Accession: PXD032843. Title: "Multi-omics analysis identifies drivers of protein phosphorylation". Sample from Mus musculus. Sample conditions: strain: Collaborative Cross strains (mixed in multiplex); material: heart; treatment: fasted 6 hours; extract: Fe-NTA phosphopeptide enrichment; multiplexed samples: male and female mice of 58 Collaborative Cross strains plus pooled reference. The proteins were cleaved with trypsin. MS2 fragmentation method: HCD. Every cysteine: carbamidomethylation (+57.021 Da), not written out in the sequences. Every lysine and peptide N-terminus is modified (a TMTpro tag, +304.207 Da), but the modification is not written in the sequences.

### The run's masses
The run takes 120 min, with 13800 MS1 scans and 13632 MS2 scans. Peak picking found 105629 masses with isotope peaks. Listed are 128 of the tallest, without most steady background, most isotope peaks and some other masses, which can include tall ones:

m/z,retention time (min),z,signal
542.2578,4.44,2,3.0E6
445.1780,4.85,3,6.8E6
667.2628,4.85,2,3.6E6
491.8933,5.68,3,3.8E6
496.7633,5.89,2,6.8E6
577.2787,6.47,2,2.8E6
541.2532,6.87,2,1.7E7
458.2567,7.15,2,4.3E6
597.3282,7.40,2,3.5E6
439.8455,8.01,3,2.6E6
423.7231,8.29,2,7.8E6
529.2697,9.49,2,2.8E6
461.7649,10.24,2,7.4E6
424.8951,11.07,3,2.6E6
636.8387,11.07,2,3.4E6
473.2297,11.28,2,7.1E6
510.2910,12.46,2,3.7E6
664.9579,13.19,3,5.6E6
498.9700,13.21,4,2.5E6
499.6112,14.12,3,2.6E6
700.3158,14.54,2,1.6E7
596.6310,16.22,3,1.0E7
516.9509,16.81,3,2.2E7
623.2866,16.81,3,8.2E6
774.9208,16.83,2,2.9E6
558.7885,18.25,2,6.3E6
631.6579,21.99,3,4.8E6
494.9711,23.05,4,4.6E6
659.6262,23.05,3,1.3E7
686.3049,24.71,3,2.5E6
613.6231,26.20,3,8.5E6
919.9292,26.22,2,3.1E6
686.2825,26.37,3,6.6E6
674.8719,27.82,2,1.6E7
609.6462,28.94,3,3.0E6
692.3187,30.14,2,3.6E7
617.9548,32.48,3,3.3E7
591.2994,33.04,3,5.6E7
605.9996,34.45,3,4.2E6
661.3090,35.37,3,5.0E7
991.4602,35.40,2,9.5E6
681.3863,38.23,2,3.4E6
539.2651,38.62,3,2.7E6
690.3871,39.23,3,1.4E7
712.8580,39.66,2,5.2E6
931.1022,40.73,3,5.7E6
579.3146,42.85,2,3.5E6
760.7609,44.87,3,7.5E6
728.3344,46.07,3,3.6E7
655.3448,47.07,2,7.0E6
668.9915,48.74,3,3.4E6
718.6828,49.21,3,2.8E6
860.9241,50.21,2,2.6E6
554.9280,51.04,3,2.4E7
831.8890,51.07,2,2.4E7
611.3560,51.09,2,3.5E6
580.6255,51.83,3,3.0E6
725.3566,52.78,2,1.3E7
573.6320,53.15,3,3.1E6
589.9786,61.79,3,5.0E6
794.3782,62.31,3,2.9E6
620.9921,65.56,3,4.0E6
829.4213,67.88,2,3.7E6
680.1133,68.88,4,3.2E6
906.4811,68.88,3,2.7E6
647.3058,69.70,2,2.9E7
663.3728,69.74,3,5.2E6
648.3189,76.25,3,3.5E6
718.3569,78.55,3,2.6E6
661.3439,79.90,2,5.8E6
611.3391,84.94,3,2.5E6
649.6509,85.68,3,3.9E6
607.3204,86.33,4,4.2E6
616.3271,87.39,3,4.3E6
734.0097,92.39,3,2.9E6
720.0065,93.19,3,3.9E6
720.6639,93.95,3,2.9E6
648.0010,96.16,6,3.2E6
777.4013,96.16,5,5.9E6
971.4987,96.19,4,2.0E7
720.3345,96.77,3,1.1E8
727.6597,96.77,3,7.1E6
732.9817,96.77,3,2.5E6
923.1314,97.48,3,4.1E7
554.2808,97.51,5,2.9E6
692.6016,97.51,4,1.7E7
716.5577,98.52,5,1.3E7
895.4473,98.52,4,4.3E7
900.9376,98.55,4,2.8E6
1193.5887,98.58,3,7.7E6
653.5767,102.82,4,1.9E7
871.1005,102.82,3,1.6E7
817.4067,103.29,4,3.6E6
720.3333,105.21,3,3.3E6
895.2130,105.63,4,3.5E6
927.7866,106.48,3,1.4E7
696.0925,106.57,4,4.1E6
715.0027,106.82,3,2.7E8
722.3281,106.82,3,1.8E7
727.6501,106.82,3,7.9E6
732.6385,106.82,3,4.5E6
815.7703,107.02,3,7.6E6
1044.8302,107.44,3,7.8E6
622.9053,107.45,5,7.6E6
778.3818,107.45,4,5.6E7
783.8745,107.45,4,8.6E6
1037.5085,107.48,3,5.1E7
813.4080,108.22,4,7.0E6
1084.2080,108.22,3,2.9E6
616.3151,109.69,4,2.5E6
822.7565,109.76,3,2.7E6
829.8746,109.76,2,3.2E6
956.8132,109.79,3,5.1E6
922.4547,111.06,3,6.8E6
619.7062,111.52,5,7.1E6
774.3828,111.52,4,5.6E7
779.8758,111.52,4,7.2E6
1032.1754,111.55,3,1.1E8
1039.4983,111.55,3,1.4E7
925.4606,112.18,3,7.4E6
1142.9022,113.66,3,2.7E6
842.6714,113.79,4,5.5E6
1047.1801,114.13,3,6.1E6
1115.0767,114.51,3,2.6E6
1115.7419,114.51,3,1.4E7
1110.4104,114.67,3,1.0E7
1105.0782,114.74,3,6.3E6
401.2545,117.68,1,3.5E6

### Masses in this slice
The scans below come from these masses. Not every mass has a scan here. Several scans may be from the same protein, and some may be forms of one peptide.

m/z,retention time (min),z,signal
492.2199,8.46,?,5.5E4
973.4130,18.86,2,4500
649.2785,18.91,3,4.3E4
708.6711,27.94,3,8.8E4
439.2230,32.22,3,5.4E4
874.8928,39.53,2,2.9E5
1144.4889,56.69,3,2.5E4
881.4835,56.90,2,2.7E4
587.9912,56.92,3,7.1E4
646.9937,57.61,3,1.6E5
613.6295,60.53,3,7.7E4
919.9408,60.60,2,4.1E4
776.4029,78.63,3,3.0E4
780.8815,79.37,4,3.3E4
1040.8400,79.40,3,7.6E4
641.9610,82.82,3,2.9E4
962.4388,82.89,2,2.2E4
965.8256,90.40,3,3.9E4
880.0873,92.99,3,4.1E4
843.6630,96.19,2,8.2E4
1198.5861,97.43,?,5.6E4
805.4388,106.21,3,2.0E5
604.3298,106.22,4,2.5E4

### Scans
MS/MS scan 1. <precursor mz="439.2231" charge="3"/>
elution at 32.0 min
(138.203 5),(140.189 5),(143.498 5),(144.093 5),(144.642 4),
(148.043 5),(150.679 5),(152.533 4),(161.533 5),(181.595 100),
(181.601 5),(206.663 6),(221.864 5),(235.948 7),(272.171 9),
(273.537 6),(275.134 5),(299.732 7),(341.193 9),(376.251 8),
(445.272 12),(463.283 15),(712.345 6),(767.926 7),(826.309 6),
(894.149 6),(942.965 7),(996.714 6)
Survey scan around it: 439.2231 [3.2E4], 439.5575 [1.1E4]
Peptide: ASVSDLS[Phospho]PR (prob. 0.80) / ASVS[Phospho]DLSPR (prob. 0.15)
Protein: Thyroid hormone receptor-associated protein 3 (Thrap3, Q569Z6)
Peak annotations, taking the likeliest candidate:
| m/z | ion |
|---|---|
| 272.171 | y2 |
| 341.193 | y3-H3PO4 |
| 376.251 | b1 |
| 445.272 | b2-H2O |
| 463.283 | b2 |

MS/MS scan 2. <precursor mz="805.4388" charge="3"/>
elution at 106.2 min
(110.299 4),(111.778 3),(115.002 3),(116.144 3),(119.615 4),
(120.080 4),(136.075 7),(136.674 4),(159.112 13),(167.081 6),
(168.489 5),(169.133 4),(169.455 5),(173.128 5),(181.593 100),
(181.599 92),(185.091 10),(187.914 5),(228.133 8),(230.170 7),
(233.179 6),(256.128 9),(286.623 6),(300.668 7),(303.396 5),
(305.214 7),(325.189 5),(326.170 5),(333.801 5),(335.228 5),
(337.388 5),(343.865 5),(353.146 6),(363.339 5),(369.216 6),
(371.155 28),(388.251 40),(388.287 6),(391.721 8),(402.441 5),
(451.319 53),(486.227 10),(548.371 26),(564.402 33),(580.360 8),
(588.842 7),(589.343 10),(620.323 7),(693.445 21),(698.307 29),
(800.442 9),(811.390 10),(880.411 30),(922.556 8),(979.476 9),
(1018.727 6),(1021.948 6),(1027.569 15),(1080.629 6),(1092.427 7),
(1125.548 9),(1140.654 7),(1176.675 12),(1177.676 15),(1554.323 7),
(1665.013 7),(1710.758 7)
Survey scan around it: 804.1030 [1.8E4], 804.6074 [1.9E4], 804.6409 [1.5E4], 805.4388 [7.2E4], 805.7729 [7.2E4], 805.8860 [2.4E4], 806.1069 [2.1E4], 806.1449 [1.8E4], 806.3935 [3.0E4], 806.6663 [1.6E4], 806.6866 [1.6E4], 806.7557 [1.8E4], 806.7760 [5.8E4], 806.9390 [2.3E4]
Peptide: T[Phospho]PDLSVQLPSADLELK (prob. 0.99)
Protein: AHNAK nucleoprotein 2 (Ahnak2, A0A7N9VR94)
Peak annotations:
| m/z | ion |
|---|---|
| 256.128 | PSA internal |
| 305.214 | intact tag |
| 326.170 | PDL internal |
| 371.155 | PSAD internal |
| 451.319 | y1 |
| 486.227 | b1 |
| 564.402 | y2 |
| 588.842 | y8²⁺ |
| 589.343 | y8²⁺+i |
| 693.445 | y3 |
| 698.307 | b3 |
| 800.442 | b5-H3PO4 |
| 811.390 | b4 |
| 880.411 | b5-H2O |
| 979.476 | b6-H2O |
| 1027.569 | b7-H3PO4 |
| 1125.548 | b7 |
| 1140.654 | b8-H3PO4 |
| 1176.675 | y8 |
| 1177.676 | y8+i |

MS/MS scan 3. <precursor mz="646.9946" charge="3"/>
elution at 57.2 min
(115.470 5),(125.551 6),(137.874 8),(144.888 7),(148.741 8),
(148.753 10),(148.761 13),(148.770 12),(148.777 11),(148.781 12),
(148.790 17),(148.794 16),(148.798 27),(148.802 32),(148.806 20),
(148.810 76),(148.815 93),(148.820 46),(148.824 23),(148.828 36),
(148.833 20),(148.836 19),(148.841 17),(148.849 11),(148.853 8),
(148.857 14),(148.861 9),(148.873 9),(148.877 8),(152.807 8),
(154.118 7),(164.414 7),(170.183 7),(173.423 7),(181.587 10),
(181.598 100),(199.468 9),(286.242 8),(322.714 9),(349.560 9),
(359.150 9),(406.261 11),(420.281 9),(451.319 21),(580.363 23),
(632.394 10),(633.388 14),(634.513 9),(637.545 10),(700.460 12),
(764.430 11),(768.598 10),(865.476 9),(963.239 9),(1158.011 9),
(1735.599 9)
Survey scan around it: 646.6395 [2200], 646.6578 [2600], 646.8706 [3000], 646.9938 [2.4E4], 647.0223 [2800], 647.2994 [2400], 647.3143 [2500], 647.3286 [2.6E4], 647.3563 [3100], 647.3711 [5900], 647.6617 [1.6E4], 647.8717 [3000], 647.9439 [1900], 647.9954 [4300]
Peptide: TLNMTTS[Phospho]PEEK (prob. 0.75) / TLNMTT[Phospho]SPEEK (prob. 0.10)
Protein: GMP synthase [glutamine-hydrolyzing] (Gmps, Q3THK7)
Peak annotations, taking the likeliest candidate:
| m/z | ion |
|---|---|
| 406.261 | b1 |
| 451.319 | y1 |
| 580.363 | y2 |
| 633.388 | b3 |
| 764.430 | b4 |
| 865.476 | b5 |

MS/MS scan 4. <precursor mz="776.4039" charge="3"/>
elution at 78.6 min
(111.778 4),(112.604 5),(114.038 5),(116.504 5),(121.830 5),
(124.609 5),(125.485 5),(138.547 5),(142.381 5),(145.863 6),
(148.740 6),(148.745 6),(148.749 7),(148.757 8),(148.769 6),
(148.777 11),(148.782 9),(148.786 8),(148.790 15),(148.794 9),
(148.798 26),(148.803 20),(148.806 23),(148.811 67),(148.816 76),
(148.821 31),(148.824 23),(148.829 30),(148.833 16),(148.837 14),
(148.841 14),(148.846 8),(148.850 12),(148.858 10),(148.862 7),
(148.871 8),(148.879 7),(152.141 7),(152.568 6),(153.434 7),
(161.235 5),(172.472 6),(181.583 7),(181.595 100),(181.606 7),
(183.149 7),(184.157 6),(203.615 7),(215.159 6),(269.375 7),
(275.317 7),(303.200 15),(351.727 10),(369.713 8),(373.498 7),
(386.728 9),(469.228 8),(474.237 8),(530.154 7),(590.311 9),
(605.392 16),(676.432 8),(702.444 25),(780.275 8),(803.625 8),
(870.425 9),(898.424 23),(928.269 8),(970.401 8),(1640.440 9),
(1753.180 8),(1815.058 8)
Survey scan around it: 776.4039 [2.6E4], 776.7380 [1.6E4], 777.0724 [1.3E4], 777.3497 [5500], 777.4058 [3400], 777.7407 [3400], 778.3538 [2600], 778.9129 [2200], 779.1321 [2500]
Peptide: TDS[Phospho]PLPLEEASTPPGK (prob. 0.85)
Protein: Transmembrane protein 115 (Tmem115, Q9WUH1)
Peak annotations:
| m/z | ion |
|---|---|
| 303.200 | y3²⁺ |
| 351.727 | y4²⁺ |
| 590.311 | b3-H3PO4 |
| 605.392 | y3 |
| 702.444 | y4 |
| 870.425 | a5 |
| 898.424 | b5 |

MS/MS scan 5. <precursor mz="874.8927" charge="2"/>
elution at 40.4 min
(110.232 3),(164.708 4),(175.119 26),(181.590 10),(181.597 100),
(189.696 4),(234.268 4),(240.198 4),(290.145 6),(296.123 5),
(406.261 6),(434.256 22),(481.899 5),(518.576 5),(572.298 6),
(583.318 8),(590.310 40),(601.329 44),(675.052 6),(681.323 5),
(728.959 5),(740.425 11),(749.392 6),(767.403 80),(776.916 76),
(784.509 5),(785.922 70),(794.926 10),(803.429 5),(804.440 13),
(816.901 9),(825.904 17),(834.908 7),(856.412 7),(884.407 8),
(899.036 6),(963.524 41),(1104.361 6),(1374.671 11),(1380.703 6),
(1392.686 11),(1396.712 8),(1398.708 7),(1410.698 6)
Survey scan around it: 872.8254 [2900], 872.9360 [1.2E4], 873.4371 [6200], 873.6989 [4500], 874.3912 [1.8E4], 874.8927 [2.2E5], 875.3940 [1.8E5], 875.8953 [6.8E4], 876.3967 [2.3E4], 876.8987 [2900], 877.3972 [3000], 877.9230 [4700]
Peptide: ESS[Phospho]PVPS[Phospho]PTLDR (prob. 0.80) / ES[Phospho]SPVPS[Phospho]PTLDR (prob. 0.20)
Protein: Spectrin beta chain, non-erythrocytic 1 (Sptbn1, Q62261)
Peak annotations, taking the likeliest candidate:
| m/z | ion |
|---|---|
| 175.119 | y1 |
| 290.145 | y2 |
| 406.261 | a1 |
| 434.256 | b1 |
| 583.318 | y5-H2O |
| 590.310 | b3-H3PO4 |
| 601.329 | y5 |
| 767.403 | y7-H3PO4 |
| 825.904 | parent-H3PO4²⁺ |
| 856.412 | a5 |
| 884.407 | b5 |
| 963.524 | y9-H3PO4 |

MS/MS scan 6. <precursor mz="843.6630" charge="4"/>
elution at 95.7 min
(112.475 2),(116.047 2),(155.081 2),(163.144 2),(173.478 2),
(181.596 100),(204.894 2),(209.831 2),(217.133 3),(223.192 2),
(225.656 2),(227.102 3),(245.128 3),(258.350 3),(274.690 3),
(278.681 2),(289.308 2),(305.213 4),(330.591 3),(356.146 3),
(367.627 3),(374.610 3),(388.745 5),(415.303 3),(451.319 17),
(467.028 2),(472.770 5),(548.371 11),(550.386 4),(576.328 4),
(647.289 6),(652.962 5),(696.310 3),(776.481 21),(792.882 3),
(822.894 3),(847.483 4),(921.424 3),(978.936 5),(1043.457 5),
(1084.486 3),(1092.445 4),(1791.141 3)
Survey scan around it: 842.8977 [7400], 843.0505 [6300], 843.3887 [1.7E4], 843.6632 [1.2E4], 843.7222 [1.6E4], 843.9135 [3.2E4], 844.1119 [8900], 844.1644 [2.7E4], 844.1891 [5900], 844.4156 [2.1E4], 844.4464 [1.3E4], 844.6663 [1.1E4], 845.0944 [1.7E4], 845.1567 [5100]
Peptide: AEALS[Phospho]SLHGDDQDSEDEVLTVPEVK (prob. 0.35) / AEALSSLHGDDQDS[Phospho]EDEVLTVPEVK (prob. 0.30) / AEALSS[Phospho]LHGDDQDSEDEVLTVPEVK (prob. 0.25)
Protein: Cation-independent mannose-6-phosphate receptor (Igf2r, Q07113)
Peak annotations, taking the likeliest candidate:
| m/z | ion |
|---|---|
| 305.213 | intact tag |
| 388.745 | y4²⁺ |
| 451.319 | y1 |
| 550.386 | y2 |
| 576.328 | b3 |
| 776.481 | y4 |
| 921.424 | b15-H3PO4²⁺ |
| 978.936 | b16-H3PO4²⁺ |
| 1043.457 | b17-H3PO4²⁺ |
| 1092.445 | b17²⁺ |

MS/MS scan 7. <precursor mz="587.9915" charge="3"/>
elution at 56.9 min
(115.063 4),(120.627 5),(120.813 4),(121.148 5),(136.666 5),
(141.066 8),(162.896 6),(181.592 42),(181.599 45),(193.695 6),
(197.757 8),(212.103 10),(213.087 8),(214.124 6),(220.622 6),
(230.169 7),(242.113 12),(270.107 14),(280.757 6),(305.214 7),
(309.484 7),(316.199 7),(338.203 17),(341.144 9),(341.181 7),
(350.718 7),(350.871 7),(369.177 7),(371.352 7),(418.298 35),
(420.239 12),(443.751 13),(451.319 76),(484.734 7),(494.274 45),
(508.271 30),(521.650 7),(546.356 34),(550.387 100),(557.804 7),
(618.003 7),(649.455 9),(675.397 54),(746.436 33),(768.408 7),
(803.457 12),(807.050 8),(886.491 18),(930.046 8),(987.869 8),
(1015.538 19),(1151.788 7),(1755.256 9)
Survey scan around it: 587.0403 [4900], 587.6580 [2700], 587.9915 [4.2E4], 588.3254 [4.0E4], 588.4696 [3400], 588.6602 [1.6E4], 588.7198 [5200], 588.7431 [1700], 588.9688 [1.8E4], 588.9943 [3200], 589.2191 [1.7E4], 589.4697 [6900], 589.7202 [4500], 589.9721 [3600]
Peptide: IQEAGT[Phospho]EVVK (prob. 0.99)
Protein: Malate dehydrogenase, mitochondrial (Mdh2, P08249)
Peak annotations:
| m/z | ion |
|---|---|
| 305.214 | intact tag |
| 418.298 | b1 |
| 451.319 | y1 |
| 546.356 | b2 |
| 550.387 | y2 |
| 649.455 | y3 |
| 675.397 | b3 |
| 746.436 | b4 |
| 803.457 | b5 |
| 886.491 | b6-H3PO4 |
| 1015.538 | b7-H3PO4 |

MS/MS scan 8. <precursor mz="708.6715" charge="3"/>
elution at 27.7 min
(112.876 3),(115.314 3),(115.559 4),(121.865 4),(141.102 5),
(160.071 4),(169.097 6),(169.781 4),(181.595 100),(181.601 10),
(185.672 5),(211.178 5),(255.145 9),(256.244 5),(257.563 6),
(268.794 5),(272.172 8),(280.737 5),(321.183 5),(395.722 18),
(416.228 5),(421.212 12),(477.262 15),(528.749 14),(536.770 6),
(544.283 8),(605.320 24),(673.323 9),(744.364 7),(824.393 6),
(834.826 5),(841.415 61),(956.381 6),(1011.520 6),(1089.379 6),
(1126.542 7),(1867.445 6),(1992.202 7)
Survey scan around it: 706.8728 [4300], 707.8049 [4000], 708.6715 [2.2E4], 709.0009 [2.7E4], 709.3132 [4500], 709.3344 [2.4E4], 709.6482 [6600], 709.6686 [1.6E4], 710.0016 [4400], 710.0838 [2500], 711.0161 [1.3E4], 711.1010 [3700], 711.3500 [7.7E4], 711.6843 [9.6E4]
Peptide: GDQVS[Phospho]QNGLPAEQGSPR (prob. 0.99)
Protein: Spectrin beta chain, non-erythrocytic 1 (Sptbn1, Q62261)
Peak annotations:
| m/z | ion |
|---|---|
| 141.102 | PA-CO internal |
| 169.097 | PA internal |
| 255.145 | y2-NH3 |
| 272.172 | y2 |
| 416.228 | y4 |
| 421.212 | y8²⁺ |
| 477.262 | b2 |
| 544.283 | y5 |
| 605.320 | b3 |
| 673.323 | y6 |
| 744.364 | y7 |
| 841.415 | y8 |
| 1011.520 | y10 |

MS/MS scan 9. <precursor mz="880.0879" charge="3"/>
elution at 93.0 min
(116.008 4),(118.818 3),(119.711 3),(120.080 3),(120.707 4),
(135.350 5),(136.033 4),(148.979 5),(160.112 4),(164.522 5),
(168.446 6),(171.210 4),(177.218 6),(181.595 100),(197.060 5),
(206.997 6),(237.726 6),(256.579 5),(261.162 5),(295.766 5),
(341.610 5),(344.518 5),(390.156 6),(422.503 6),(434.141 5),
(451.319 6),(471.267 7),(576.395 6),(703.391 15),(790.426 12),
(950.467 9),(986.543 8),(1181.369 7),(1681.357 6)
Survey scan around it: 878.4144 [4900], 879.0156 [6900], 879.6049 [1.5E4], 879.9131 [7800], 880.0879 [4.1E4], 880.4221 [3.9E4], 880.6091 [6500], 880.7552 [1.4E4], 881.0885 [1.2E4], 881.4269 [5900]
Peptide: SPVDSPVPASMFAPEPSS[Phospho]PGAAR (prob. 0.45) / SPVDSPVPASMFAPEPS[Phospho]SPGAAR (prob. 0.15)
Protein: GTP-binding protein 1 (Gtpbp1, O08582), if the peptide is right
Peak annotations, taking the likeliest candidate:
| m/z | ion |
|---|---|
| 120.080 | imm F |
| 471.267 | y5 |
| 703.391 | b4 |
| 790.426 | b5 |
| 950.467 | y10-H3PO4 |
| 986.543 | b7 |

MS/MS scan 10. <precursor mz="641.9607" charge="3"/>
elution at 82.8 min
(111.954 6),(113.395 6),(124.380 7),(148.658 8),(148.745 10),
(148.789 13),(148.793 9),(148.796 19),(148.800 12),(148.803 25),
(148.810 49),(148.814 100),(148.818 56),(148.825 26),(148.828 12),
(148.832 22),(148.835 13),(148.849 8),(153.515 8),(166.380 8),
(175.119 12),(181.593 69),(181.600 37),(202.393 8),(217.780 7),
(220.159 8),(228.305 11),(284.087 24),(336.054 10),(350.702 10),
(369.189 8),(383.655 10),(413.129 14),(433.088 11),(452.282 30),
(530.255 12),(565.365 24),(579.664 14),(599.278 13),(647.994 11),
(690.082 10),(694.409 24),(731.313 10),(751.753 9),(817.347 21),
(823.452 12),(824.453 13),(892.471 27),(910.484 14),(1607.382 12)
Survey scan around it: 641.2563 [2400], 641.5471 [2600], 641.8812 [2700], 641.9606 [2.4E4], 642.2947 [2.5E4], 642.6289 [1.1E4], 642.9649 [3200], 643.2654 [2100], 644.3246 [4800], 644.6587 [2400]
Peptide: FLEESVSMS[Phospho]PEER (prob. 0.95)
Protein: Ubiquitin carboxyl-terminal hydrolase isozyme L3 (Uchl3, Q9JKB1) (or a close relative)
Peak annotations:
| m/z | ion |
|---|---|
| 175.119 | y1 |
| 452.282 | b1 |
| 530.255 | y4 |
| 565.365 | b2 |
| 599.278 | y5-H3PO4 |
| 694.409 | b3 |
| 817.347 | y7-H3PO4 |
| 823.452 | b4 |
| 892.471 | b5-H2O |
| 910.484 | b5 |

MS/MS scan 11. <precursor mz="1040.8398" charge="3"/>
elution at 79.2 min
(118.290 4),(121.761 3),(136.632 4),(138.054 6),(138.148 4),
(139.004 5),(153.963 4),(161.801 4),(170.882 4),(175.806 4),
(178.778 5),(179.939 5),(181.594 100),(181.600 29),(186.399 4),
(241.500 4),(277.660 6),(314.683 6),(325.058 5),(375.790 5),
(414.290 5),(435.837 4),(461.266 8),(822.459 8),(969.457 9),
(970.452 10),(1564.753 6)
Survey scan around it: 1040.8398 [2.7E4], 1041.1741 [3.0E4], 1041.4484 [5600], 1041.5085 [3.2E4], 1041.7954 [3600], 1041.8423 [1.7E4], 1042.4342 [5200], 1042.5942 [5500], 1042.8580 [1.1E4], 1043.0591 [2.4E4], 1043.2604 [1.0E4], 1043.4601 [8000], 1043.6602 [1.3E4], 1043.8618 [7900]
Peptide: SS[Phospho]PEIAPSDVTDESEAVTVAGNEK (prob. 0.50) / S[Phospho]SPEIAPSDVTDESEAVTVAGNEK (prob. 0.10)
Protein: Epidermal growth factor receptor substrate 15 (Eps15, P42567), if the peptide is right
Peak annotations, taking the likeliest candidate:
| m/z | ion |
|---|---|
| 461.266 | y6²⁺ |
| 822.459 | y5 |
| 969.457 | b6 |
| 970.452 | b6+i |

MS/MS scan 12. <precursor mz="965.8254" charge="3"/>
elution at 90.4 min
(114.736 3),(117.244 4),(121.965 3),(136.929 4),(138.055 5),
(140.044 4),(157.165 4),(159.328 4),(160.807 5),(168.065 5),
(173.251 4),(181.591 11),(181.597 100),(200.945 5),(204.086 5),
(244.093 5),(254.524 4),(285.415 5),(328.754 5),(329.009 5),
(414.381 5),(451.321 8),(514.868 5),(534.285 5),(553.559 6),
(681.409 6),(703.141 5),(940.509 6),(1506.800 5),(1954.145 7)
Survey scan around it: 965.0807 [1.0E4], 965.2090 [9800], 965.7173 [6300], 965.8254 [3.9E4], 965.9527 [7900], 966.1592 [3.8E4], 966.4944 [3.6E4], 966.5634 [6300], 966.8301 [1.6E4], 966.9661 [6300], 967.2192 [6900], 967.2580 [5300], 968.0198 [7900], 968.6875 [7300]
Peptide: DNVSLSQTAASSS[Phospho]PILCVTEK (prob. 0.45) / DNVS[Phospho]LSQTAASSSPILCVTEK (prob. 0.10) / DNVSLSQTAASS[Phospho]SPILCVTEK (prob. 0.10) / DNVSLSQTAAS[Phospho]SSPILCVTEK (prob. 0.10)
Protein: Isoform 7 of Dystonin (Dst, Q91ZU6-8) (or a close relative), if the peptide is right
Peak annotations, taking the likeliest candidate:
| m/z | ion |
|---|---|
| 451.321 | y1 |
| 534.285 | b2 |
| 681.409 | y3 |
| 940.509 | y5 |
| 1506.800 | y11-H3PO4 |

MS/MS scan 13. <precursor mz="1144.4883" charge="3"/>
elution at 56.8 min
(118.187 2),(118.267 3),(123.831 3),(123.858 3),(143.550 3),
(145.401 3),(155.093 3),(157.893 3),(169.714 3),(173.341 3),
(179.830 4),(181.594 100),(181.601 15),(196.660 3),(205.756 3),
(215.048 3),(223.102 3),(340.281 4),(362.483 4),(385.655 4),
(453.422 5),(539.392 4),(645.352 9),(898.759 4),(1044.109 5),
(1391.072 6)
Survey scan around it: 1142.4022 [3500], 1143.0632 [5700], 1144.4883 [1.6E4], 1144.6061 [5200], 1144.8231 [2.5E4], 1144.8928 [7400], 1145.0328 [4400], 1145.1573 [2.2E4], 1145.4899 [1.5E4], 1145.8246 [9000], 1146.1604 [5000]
Peptide: unknown

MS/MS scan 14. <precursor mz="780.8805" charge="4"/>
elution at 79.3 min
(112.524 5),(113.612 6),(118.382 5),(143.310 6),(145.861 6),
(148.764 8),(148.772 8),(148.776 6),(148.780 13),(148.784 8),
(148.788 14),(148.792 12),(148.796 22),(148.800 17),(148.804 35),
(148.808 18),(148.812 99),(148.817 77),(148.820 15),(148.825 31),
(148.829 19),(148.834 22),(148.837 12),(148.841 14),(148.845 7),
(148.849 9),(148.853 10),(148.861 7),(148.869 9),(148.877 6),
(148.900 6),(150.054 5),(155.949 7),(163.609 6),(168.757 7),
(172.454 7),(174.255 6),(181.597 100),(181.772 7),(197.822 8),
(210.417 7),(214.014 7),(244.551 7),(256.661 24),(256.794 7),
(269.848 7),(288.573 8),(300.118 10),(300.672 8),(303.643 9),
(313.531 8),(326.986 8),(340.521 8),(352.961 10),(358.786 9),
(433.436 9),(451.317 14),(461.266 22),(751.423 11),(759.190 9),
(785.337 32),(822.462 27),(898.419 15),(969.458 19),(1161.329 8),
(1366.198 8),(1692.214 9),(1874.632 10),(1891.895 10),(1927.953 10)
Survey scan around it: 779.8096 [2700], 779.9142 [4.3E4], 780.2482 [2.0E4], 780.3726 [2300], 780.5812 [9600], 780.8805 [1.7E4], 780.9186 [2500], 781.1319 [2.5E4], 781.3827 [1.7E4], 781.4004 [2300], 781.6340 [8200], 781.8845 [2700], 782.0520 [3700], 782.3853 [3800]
Peptide: SS[Phospho]PEIAPSDVTDESEAVTVAGNEK (prob. 0.85) / S[Phospho]SPEIAPSDVTDESEAVTVAGNEK (prob. 0.05)
Protein: Epidermal growth factor receptor substrate 15 (Eps15, P42567)
Peak annotations, taking the likeliest candidate:
| m/z | ion |
|---|---|
| 451.317 | y1 |
| 461.266 | y6²⁺ |
| 751.423 | y4 |
| 785.337 | b4 |
| 822.462 | y5 |
| 898.419 | b5 |
| 969.458 | b6 |

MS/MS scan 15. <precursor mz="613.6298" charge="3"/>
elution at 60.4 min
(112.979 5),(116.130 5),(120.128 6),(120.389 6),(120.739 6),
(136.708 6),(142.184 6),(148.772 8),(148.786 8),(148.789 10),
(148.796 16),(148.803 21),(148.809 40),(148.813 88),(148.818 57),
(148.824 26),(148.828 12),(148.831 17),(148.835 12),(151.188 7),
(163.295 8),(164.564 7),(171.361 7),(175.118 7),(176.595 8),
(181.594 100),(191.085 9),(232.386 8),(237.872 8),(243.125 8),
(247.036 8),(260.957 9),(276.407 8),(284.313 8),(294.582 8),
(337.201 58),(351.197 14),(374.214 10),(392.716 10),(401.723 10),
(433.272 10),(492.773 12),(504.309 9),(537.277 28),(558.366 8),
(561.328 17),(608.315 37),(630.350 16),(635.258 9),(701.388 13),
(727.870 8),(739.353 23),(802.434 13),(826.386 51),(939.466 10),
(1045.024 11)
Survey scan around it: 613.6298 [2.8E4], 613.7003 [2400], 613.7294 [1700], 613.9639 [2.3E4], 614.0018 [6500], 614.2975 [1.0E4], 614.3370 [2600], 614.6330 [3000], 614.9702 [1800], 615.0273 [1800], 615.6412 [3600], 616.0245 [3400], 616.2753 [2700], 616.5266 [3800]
Peptide: AGAGS[Phospho]ATLSMAYAGAR (prob. 0.98)
Protein: Malate dehydrogenase, mitochondrial (Mdh2, P08249)
Peak annotations:
| m/z | ion |
|---|---|
| 175.118 | y1 |
| 374.214 | y4 |
| 433.272 | b2 |
| 504.309 | b3 |
| 537.277 | y5 |
| 561.328 | b4 |
| 608.315 | y6 |
| 630.350 | b5-H3PO4 |
| 701.388 | b6-H3PO4 |
| 739.353 | y7 |
| 802.434 | b7-H3PO4 |
| 826.386 | y8 |
| 939.466 | y9 |

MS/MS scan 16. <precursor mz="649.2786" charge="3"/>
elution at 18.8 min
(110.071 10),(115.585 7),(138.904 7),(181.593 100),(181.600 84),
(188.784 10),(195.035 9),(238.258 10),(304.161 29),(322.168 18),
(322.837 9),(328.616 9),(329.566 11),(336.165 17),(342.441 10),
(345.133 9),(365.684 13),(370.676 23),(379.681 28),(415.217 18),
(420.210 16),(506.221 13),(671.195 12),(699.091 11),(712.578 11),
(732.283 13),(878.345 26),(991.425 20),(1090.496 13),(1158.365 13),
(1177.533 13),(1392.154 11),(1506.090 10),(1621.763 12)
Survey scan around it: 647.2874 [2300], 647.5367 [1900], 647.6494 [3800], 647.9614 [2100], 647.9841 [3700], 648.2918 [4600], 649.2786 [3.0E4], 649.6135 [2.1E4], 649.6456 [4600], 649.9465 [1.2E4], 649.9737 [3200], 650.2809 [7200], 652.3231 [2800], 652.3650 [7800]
Peptide: S[Phospho]CHSVLEQDSDER (prob. 0.99)
Protein: Isoform 7 of Dystonin (Dst, Q91ZU6-8) (or a close relative)
Peak annotations:
| m/z | ion |
|---|---|
| 110.071 | imm H |
| 304.161 | y2 |
| 336.165 | b3-H3PO4²⁺ |
| 379.681 | b4-H3PO4²⁺ |
| 506.221 | y4 |
| 732.283 | y6-NH3 |
| 878.345 | y7 |
| 991.425 | y8 |
| 1090.496 | y9 |
| 1177.533 | y10 |

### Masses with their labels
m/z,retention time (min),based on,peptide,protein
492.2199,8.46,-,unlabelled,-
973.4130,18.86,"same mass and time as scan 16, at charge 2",S[Phospho]CHSVLEQDSDER,Dst (or a close relative)
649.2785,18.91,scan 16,S[Phospho]CHSVLEQDSDER,Dst (or a close relative)
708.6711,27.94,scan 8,GDQVS[Phospho]QNGLPAEQGSPR,Sptbn1
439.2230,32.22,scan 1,ASVSDLS[Phospho]PR (site uncertain),Thrap3
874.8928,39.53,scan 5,ESS[Phospho]PVPS[Phospho]PTLDR (site uncertain),Sptbn1
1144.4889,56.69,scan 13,unlabelled,-
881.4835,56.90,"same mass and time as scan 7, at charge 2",IQEAGT[Phospho]EVVK,Mdh2
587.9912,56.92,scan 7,IQEAGT[Phospho]EVVK,Mdh2
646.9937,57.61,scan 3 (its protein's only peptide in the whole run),TLNMTTS[Phospho]PEEK (site uncertain),Gmps (rests on one peptide)
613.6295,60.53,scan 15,AGAGS[Phospho]ATLSMAYAGAR,Mdh2
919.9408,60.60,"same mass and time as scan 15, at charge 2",AGAGS[Phospho]ATLSMAYAGAR,Mdh2
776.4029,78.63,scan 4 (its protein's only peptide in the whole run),TDS[Phospho]PLPLEEASTPPGK,Tmem115 (rests on one peptide)
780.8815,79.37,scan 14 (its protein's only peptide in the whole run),SS[Phospho]PEIAPSDVTDESEAVTVAGNEK (site uncertain),Eps15 (rests on one peptide)
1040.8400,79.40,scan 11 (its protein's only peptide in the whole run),SS[Phospho]PEIAPSDVTDESEAVTVAGNEK (only a guess),"Eps15, if the peptide is right (rests on one peptide)"
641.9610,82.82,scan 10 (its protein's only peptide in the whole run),FLEESVSMS[Phospho]PEER,Uchl3 (or a close relative) (rests on one peptide)
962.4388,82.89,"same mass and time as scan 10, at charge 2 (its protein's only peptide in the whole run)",FLEESVSMS[Phospho]PEER,Uchl3 (or a close relative) (rests on one peptide)
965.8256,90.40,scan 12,DNVSLSQTAASSS[Phospho]PILCVTEK (only a guess),"Dst (or a close relative), if the peptide is right"
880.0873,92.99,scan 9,SPVDSPVPASMFAPEPSS[Phospho]PGAAR (only a guess),"Gtpbp1, if the peptide is right"
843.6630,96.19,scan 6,AEALS[Phospho]SLHGDDQDSEDEVLTVPEVK (site uncertain),Igf2r
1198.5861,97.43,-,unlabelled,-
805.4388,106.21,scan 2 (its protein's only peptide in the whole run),T[Phospho]PDLSVQLPSADLELK,Ahnak2 (rests on one peptide)
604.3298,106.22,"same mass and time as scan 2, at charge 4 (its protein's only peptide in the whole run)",T[Phospho]PDLSVQLPSADLELK,Ahnak2 (rests on one peptide)

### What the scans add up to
- Scans 5 and 8: 2 peptides of Spectrin beta chain, non-erythrocytic 1 (Sptbn1, Q62261). These scans cover residues 2123-2139 and 2162-2173 of its 2363 residues.
- Scans 7 and 15: 2 peptides of Malate dehydrogenase, mitochondrial (Mdh2, P08249). These scans cover residues 230-239 and 242-257 of its 338 residues.